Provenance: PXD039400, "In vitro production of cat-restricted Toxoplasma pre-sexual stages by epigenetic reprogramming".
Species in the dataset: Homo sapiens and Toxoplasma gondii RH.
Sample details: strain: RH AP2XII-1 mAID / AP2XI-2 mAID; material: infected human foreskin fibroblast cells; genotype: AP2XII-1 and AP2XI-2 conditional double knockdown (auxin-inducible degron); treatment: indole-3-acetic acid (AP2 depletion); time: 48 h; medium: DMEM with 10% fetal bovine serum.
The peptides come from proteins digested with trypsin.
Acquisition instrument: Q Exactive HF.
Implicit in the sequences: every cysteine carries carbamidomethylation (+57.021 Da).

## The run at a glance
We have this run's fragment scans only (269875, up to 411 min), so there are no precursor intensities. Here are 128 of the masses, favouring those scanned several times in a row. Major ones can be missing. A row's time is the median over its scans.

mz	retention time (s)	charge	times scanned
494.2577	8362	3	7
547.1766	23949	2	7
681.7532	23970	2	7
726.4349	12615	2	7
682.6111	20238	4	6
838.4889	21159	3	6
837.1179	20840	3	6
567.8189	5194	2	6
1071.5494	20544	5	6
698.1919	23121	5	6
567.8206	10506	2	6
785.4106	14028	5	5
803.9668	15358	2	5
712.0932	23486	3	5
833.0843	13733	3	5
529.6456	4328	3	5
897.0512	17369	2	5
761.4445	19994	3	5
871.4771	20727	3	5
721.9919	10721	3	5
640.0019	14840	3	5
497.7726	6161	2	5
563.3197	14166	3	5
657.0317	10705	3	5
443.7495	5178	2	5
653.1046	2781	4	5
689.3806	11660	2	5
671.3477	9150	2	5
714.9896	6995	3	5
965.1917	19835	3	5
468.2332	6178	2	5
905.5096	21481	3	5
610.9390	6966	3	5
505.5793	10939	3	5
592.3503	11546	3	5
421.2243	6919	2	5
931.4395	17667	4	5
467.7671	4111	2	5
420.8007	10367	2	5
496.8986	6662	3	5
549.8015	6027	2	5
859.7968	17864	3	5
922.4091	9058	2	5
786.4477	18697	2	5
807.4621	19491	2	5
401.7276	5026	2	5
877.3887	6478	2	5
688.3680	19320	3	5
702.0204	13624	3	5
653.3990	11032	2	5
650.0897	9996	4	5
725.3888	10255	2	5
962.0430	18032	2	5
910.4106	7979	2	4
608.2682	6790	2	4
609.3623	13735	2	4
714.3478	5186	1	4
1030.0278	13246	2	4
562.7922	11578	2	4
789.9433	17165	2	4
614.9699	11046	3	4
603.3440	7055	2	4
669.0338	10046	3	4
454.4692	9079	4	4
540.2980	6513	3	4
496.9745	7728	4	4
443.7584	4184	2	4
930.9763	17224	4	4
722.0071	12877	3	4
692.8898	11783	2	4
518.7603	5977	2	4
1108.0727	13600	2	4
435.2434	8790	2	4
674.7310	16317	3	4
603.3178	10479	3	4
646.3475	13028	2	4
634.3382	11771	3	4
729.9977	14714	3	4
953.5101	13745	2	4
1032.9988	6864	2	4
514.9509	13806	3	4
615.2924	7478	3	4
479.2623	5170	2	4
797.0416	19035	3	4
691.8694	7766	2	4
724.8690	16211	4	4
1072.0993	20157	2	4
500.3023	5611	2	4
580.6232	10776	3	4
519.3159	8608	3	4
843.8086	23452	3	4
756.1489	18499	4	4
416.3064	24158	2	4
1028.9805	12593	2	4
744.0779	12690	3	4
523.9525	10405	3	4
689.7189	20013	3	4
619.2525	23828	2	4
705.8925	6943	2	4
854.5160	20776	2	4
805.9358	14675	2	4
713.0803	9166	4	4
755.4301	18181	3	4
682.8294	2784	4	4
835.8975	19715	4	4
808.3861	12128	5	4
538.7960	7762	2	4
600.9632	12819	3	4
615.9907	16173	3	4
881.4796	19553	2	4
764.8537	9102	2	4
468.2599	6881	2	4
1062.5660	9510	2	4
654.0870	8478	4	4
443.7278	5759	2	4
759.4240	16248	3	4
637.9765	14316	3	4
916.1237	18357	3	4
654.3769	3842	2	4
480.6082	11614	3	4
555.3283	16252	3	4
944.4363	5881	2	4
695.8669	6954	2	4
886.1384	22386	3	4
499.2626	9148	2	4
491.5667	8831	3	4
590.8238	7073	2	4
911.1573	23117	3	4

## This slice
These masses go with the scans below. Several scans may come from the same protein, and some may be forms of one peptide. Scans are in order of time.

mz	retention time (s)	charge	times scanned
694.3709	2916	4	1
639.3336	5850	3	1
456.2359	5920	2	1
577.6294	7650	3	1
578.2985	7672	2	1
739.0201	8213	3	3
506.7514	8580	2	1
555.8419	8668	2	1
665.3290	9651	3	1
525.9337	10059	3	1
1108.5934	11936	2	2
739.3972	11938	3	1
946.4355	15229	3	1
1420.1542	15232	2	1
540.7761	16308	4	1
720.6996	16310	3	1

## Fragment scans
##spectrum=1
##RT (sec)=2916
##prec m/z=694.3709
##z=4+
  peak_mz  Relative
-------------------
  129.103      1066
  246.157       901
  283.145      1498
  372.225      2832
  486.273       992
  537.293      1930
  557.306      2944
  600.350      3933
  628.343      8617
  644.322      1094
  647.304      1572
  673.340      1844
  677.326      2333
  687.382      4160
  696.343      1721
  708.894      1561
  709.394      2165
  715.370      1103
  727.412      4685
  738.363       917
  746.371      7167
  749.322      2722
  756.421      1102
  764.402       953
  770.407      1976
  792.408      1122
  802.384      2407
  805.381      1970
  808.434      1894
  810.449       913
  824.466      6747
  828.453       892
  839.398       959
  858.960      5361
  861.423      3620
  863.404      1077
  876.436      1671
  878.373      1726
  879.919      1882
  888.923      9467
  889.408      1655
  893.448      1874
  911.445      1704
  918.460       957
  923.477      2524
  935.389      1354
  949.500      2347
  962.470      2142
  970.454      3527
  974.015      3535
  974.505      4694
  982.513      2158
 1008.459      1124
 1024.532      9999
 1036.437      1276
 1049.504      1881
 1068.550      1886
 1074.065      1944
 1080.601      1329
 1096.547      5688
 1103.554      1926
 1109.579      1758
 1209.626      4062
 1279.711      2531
Top hit: no reliable match

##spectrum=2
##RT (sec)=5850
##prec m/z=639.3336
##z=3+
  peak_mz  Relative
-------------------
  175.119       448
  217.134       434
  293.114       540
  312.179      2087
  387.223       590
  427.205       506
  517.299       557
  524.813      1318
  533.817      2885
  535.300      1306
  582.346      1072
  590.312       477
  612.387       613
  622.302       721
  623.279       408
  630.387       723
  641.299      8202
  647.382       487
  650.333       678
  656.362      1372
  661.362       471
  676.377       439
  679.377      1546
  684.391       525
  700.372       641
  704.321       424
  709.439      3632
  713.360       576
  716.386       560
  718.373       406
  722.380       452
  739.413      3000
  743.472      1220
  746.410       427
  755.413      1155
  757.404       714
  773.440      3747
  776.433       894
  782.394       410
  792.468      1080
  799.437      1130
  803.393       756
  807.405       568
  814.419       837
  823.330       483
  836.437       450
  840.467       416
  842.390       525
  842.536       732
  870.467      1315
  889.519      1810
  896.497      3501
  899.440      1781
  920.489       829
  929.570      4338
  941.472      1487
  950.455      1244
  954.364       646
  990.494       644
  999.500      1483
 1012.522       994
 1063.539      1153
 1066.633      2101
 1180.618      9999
Top hit: PFSPAVHPAICPPSVSPR
Conf.: medium
Peak assignments: 175.12 y1, 217.13 a2, 650.33 y12-H2O²⁺, 718.37 b7-H2O, 722.38 y7-NH3, 739.41 y7, 836.44 y16²⁺, 899.44 y8, 1012.52 y9, 1180.62 y11

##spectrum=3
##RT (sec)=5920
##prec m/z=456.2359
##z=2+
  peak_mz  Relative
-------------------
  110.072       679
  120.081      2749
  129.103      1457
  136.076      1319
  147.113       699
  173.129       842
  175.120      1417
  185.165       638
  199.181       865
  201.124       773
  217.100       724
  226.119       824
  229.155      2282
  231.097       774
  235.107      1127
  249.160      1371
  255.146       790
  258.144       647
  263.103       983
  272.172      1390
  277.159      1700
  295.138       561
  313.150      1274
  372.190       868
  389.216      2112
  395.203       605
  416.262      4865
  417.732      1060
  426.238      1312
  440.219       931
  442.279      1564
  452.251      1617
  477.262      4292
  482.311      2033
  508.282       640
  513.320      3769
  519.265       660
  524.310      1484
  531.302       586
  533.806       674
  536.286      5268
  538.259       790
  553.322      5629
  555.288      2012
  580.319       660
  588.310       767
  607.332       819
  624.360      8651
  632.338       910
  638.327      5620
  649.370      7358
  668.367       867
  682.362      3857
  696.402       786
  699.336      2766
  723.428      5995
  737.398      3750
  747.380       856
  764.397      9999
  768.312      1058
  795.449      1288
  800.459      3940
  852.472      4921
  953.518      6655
Top hit: FDLFNQK
Conf.: high
Peak assignments: 120.08 imm. F, 129.10 y1-H2O, 147.11 y1, 235.11 a2, 258.14 y2-NH3, 263.10 b2, 372.19 y3-NH3, 389.22 y3, 536.29 y4, 632.34 y5-NH3, 649.37 y5, 764.40 y6

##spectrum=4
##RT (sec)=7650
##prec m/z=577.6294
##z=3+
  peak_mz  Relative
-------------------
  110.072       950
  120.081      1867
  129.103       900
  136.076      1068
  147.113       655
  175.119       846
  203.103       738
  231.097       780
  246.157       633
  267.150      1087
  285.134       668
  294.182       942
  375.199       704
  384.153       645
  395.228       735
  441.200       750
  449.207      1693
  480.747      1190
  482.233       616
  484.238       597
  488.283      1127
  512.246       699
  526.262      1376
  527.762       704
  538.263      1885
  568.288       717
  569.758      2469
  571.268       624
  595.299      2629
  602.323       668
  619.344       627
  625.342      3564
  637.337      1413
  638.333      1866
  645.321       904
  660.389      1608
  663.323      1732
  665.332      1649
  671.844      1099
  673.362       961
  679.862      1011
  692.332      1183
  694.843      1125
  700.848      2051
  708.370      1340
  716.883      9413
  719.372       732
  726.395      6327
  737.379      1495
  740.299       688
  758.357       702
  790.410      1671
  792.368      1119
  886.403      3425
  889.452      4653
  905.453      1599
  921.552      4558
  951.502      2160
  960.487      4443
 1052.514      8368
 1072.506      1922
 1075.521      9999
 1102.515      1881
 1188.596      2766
Top hit: EALQTLDAYTHLEAR
Conf.: high
Peak assignments: 110.07 imm. H, 136.08 imm. Y, 175.12 y1, 246.16 y2, 375.20 y3, 480.75 y8²⁺, 488.28 y4, 538.26 y9²⁺, 625.34 y5, 645.32 y11²⁺, 700.85 y12-NH3²⁺, 708.37 y6-H2O, 726.40 y6, 889.45 y7, 960.49 y8, 1075.52 y9, 1188.60 y10

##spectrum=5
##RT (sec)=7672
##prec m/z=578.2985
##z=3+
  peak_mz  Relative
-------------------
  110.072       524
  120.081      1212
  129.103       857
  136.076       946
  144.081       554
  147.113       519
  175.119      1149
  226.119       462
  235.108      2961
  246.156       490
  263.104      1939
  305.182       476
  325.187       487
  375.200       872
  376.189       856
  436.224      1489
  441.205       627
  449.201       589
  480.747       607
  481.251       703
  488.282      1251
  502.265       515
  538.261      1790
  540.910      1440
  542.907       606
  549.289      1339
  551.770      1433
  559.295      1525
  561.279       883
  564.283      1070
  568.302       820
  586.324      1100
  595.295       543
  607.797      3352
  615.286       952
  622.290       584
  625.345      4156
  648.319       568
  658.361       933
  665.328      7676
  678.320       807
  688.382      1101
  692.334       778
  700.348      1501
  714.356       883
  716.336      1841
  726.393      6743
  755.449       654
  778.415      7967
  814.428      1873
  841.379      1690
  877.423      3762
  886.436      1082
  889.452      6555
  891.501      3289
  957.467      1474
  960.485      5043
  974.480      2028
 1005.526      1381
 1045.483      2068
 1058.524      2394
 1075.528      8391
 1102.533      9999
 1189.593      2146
Top hit: EALQTLDAYTHLEAR isolated at M+2
Conf.: high
Peak assignments: 110.07 imm. H, 136.08 imm. Y, 175.12 y1, 246.16 y2, 375.20 y3, 436.22 y7-H2O²⁺, 480.75 y8²⁺, 481.25 y8²⁺ 13C, 488.28 y4, 538.26 y9²⁺, 625.35 y5, 700.35 y12-H2O²⁺, 726.39 y6, 889.45 y7, 960.49 y8, 1075.53 y9

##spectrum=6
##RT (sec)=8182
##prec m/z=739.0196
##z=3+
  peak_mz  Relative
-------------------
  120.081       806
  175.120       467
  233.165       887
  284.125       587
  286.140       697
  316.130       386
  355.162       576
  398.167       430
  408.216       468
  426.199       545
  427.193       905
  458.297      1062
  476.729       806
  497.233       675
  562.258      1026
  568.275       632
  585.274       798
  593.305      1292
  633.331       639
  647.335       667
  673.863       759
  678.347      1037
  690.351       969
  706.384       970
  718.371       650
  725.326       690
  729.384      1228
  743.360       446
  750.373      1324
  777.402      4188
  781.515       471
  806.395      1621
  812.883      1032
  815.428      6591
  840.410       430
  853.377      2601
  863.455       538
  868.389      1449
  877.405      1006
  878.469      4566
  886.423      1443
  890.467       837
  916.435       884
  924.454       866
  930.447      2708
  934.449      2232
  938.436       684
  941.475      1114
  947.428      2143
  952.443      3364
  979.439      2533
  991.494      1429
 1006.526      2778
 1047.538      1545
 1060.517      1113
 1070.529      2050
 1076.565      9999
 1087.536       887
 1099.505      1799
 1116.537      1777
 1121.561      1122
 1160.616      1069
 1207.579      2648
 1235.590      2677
Top hit: MHHGVYQVFWDPANDVATK
Conf.: high
Peak assignments: 120.08 imm. F, 284.13 DPA internal, 286.14 DVA internal, 398.17 DPAN internal, 408.22 y8²⁺, 427.19 b7²⁺, 476.73 b8²⁺, 497.23 PANDV internal, 562.26 b5, 568.28 PANDVA internal, 647.34 y6, 718.37 y7, 725.33 b6, 815.43 y8, 853.38 b7, 924.45 a8, 930.45 y9, 934.45 b8-H2O, 952.44 b8, 1099.51 b9, 1116.54 y10
Likely interfering peptide: LENDGATALAEAFR, charge 2, m/z 739.37; its peaks: 175.12 y1, 593.31 y5, 706.38 y6, 878.47 y8, 1006.53 y10, 1121.56 y11

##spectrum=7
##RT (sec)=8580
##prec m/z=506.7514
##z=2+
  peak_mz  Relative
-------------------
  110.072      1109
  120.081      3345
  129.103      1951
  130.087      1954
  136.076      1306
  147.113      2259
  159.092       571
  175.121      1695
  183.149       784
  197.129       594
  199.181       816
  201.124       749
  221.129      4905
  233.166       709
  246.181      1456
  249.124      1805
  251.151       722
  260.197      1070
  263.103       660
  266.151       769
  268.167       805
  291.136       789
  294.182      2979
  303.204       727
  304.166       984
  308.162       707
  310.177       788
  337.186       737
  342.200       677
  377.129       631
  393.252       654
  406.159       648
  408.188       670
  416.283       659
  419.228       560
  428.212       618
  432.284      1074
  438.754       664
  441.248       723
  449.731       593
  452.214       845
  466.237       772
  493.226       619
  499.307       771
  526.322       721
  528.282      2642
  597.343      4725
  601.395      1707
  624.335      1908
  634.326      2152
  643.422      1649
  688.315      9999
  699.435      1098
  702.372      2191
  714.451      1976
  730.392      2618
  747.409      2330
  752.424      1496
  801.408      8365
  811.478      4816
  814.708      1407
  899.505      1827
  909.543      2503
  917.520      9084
Top hit: NPLCSFFK
Conf.: high
Peak assignments: 120.08 imm. F, 129.10 y1-H2O, 130.09 y1-NH3, 147.11 y1, 294.18 y2, 308.16 b3-NH3, 441.25 y3, 449.73 y7²⁺, 528.28 y4, 688.32 y5, 801.41 y6

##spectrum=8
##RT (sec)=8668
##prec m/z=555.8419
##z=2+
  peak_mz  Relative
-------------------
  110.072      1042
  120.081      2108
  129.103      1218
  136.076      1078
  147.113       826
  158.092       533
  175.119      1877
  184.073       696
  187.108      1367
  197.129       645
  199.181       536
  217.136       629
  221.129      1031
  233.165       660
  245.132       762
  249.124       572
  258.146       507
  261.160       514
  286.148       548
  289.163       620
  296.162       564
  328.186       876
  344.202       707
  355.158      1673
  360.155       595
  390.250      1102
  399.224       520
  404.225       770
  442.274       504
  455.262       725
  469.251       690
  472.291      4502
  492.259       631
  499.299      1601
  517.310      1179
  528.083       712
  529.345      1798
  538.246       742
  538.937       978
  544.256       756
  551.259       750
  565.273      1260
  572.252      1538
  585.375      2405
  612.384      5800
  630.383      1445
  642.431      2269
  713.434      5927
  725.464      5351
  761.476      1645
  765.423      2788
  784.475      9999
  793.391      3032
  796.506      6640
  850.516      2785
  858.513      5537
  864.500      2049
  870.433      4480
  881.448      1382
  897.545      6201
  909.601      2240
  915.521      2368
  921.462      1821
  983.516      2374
Top hit: FLAHLLQLR
Conf.: fairly high
Peak assignments: 110.07 imm. H, 120.08 imm. F, 158.09 y1-NH3, 175.12 y1, 233.17 a2, 261.16 b2, 390.25 y6²⁺, 469.25 b4, 529.35 y4, 642.43 y5, 850.52 y7
Likely interfering peptide: DVLAQLPSLR, charge 2, m/z 556.33; its peaks: 328.19 b3, 399.22 b4, 472.29 y4, 585.38 y5, 713.43 y6, 897.55 y8

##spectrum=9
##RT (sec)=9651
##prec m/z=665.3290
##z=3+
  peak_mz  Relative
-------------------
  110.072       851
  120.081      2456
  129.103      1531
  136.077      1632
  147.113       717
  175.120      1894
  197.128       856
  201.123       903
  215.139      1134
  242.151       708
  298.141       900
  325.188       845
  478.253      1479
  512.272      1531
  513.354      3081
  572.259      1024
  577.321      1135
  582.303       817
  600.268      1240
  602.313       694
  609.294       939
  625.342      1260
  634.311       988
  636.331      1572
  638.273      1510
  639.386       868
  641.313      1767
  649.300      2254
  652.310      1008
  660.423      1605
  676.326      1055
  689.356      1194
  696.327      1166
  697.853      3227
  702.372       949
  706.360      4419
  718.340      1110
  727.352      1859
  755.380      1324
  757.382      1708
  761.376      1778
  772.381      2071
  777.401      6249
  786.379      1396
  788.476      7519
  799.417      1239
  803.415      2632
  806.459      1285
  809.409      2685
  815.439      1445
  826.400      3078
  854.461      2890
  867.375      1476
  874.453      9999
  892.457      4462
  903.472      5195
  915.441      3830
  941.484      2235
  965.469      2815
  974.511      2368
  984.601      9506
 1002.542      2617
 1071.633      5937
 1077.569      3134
Top hit: FNLHLM[Oxidation]FNSPAEVTETK
Conf.: high
Peak assignments: 110.07 imm. H, 120.08 imm. F, 129.10 y1-H2O, 147.11 y1, 298.14 PAE internal, 478.25 y4, 577.32 y5, 609.29 b10²⁺, 625.34 b5, 706.36 y6, 772.38 b6, 777.40 y7, 874.45 y8, 915.44 b16-H2O²⁺

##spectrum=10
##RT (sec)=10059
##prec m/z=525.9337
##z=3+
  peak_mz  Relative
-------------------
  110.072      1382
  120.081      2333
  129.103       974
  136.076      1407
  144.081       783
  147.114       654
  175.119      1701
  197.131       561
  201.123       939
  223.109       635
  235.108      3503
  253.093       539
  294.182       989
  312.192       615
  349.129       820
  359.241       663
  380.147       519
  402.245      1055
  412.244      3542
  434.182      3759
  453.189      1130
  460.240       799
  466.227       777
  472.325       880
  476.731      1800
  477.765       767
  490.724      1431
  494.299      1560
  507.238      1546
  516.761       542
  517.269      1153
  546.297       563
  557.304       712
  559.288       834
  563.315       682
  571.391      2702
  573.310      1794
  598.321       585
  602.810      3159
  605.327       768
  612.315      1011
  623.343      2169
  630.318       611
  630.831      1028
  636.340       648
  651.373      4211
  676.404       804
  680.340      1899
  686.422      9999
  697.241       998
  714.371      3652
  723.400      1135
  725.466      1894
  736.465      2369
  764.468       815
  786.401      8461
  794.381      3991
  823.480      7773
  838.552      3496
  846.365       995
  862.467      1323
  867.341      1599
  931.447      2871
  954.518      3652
Top hit: EELSYMHDVLALR
Conf.: high
Peak assignments: 110.07 imm. H, 136.08 imm. Y, 175.12 y1, 359.24 y3, 412.24 y7²⁺, 472.33 y4, 477.77 y8²⁺, 571.39 y5, 602.81 y10²⁺, 686.42 y6, 823.48 y7, 954.52 y8

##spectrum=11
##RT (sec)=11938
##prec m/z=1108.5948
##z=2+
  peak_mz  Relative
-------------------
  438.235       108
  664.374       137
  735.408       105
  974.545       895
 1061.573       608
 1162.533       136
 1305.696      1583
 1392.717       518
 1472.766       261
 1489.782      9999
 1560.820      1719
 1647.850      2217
Top hit: LASPSLSAPSPFSPAAAAVGYVR
Conf.: fairly high
Peak assignments: 438.24 b5-H2O, 664.37 y6, 735.41 y7, 974.55 y10, 1061.57 y11, 1305.70 y13, 1392.72 y14, 1472.77 y15-NH3, 1489.78 y15, 1560.82 y16, 1647.85 y17

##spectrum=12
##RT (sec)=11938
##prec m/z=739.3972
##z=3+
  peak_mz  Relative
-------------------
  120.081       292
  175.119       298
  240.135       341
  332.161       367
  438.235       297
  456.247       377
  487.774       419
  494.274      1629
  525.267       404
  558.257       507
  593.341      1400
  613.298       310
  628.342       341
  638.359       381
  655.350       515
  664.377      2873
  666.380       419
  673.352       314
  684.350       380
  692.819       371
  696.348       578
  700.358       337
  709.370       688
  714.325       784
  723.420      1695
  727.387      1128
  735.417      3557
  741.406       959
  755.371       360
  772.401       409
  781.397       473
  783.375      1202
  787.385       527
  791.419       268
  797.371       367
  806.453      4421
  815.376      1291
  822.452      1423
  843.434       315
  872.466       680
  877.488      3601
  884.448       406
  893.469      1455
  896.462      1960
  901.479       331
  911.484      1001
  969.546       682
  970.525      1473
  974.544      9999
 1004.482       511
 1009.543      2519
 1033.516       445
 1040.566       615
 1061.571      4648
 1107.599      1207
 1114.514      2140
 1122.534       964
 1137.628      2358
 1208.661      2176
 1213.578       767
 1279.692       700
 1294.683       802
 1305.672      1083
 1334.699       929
Same neutral mass as scan 11, at another charge and at about the same time. Recurring here: that scan's y6, y7, y10 and y11.
Top hit: LASPSLSAPSPFSPAAAAVGYVR
Conf.: high
Peak assignments: 120.08 imm. F, 175.12 y1, 240.14 PAA internal, 332.16 SPF internal, 438.24 b5-H2O, 456.25 b5, 487.77 y10²⁺, 494.27 y4, 593.34 y5, 613.30 PSPFSP internal, 638.36 b7-H2O, 664.38 y6, 735.42 y7, 772.40 y16-NH3²⁺, 806.45 y8, 872.47 y18-NH3²⁺, 877.49 y9, 893.47 b10-H2O, 911.48 b10, 974.54 y10, 1061.57 y11

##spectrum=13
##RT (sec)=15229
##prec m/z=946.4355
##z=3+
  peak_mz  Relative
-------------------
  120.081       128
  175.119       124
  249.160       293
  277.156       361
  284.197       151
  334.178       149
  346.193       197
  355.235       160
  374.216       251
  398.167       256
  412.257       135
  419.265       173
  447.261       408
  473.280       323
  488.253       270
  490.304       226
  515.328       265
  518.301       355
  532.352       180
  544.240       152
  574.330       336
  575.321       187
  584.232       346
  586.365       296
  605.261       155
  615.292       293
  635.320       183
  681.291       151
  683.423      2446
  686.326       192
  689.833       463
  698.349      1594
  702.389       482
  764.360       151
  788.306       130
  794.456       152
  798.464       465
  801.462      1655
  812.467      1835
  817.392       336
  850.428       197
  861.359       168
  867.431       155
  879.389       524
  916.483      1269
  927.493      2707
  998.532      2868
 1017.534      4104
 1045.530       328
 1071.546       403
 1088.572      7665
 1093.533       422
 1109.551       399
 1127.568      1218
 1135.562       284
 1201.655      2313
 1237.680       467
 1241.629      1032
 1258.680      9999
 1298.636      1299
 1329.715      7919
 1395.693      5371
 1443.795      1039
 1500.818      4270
Top hit: SEPTFAAFEDAFEPGNEADEPAQVLR
Conf.: fairly high
Peak assignments: 120.08 imm. F, 175.12 y1, 398.17 EPGN internal, 412.26 AQVL internal, 488.25 PTFAA internal, 515.33 y4, 544.24 b5-H2O, 584.23 PGNEAD internal, 586.37 y5, 635.32 PTFAAF internal, 683.42 y6, 689.83 y13-NH3²⁺, 698.35 y13²⁺, 794.46 y7-H2O, 812.47 y7, 927.49 y8, 998.53 y9, 1109.55 y10-H2O, 1127.57 y10, 1241.63 y11, 1298.64 y12, 1395.69 y13
Likely interfering peptide: LYIGLAGLATDVQTVAQR, charge 2, m/z 945.03; its peaks: 277.16 b2, 374.22 y3, 447.26 b4, 574.33 y5, 702.39 y6, 801.46 y7, 916.48 y8, 1017.53 y9, 1088.57 y10, 1201.66 y11, 1258.68 y12, 1329.72 y13

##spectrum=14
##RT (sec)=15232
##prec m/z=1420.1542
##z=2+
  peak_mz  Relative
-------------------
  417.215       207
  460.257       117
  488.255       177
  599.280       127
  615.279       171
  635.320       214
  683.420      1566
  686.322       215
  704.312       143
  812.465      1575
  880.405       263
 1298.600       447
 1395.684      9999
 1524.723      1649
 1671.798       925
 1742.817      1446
Top hit: SEPTFAAFEDAFEPGNEADEPAQVLR isolated at M+2
Conf.: fairly high
Peak assignments: 417.22 PTFA internal, 615.28 b6-H2O, 635.32 PTFAAF internal, 683.42 y6, 686.32 b7-H2O, 704.31 b7, 812.47 y7, 1395.68 y13, 1524.72 y14, 1671.80 y15, 1742.82 y16

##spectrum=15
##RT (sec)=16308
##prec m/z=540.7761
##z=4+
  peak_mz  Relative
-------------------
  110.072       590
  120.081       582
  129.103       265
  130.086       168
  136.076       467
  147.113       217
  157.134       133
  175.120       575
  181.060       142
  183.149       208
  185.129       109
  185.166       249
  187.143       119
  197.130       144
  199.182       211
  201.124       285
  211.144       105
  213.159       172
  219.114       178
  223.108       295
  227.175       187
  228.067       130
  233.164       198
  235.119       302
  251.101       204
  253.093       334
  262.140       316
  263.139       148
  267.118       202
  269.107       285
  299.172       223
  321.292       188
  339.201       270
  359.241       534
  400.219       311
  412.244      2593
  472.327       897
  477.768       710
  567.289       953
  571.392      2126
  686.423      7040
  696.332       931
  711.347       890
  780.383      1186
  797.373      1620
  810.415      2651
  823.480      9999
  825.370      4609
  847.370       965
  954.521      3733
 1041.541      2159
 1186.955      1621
Relative to scan 10, this peptide measures about 584.30 Da heavier. The peaks in common include that scan's y3, y4, y5, y6, y7, y7²⁺, y8 and y8²⁺.
Top hit: EDALREELSYMHDVLALR
Conf.: fairly high
Peak assignments: 110.07 imm. H, 136.08 imm. Y, 157.13 AL-CO internal, 175.12 y1, 185.13 AL internal, 185.17 VL-CO internal, 201.12 LS internal, 213.16 VL internal, 223.11 SY-CO internal, 251.10 SY internal, 253.09 HD internal, 269.11 MH internal, 359.24 y3, 412.24 y7²⁺, 472.33 y4, 477.77 y8²⁺, 567.29 b5-H2O, 571.39 y5, 686.42 y6, 696.33 b6-H2O, 823.48 y7, 825.37 b7-H2O, 954.52 y8

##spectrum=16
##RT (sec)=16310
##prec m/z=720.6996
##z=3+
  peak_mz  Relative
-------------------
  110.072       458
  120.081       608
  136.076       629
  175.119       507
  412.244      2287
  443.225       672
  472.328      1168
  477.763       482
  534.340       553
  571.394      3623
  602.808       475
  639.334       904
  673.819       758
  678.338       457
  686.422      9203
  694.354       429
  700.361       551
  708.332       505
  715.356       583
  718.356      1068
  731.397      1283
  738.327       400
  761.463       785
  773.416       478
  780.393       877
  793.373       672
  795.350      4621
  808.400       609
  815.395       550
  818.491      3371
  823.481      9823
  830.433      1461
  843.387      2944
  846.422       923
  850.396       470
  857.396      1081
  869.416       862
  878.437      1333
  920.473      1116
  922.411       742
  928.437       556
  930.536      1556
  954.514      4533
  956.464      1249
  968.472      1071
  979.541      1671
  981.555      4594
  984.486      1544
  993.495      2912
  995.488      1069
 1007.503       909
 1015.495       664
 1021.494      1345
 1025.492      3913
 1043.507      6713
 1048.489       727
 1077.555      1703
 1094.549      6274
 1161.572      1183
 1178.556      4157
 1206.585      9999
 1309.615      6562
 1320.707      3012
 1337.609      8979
Same neutral mass as scan 15, at another charge and at about the same time. Shared peaks include scan 15's y1, y4, y5, y6, y7, y7²⁺, y8 and y8²⁺.
Top hit: EDALREELSYMHDVLALR
Conf.: high
Peak assignments: 110.07 imm. H, 136.08 imm. Y, 175.12 y1, 412.24 y7²⁺, 472.33 y4, 477.76 y8²⁺, 571.39 y5, 602.81 y10²⁺, 686.42 y6, 715.36 y12-NH3²⁺, 795.35 b13²⁺, 815.40 a7, 823.48 y7, 843.39 b7, 928.44 b16-NH3²⁺, 954.51 y8, 956.46 b8, 984.49 b17-H2O²⁺, 993.50 b17²⁺, 1007.50 y17-NH3²⁺, 1025.49 b9-H2O, 1043.51 b9, 1206.59 b10, 1309.62 a11, 1337.61 b11

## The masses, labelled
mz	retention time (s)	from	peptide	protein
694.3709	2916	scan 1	not assigned	-
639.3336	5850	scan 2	PFSPAVHPAICPPSVSPR (uncertain)	AMP deaminase (V4ZET5), if the peptide is right
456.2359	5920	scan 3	FDLFNQK	AMP deaminase (V4ZET5)
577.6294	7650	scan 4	EALQTLDAYTHLEAR	AMP deaminase (V4ZET5)
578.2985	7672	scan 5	EALQTLDAYTHLEAR isolated at M+2	AMP deaminase (V4ZET5)
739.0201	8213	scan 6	MHHGVYQVFWDPANDVATK	AMP deaminase (V4ZET5)
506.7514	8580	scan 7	NPLCSFFK	AMP deaminase (V4ZET5)
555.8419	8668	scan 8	FLAHLLQLR	AMP deaminase (V4ZET5)
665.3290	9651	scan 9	FNLHLM[Oxidation]FNSPAEVTETK	AMP deaminase (V4ZET5)
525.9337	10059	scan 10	EELSYMHDVLALR	AMP deaminase (V4ZET5)
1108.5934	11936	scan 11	LASPSLSAPSPFSPAAAAVGYVR	AMP deaminase (V4ZET5)
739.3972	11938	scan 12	LASPSLSAPSPFSPAAAAVGYVR	AMP deaminase (V4ZET5)
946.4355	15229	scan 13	SEPTFAAFEDAFEPGNEADEPAQVLR	AMP deaminase (V4ZET5)
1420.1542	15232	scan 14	SEPTFAAFEDAFEPGNEADEPAQVLR isolated at M+2	AMP deaminase (V4ZET5)
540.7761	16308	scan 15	EDALREELSYMHDVLALR	AMP deaminase (V4ZET5)
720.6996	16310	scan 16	EDALREELSYMHDVLALR	AMP deaminase (V4ZET5)

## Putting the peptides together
- Scans 3, 4, 5, 6, 7, 8, 9, 10, 11, 12, 13, 14, 15 and 16: 10 peptides of AMP deaminase (BN1205_062920, V4ZET5, Toxoplasma gondii). These scans cover residues 165-187, 210-218, 268-286, 334-350, 437-443, 698-705, 795-812, 843-868 and 1037-1051 of its 1159 residues. Scan 2 may belong here too.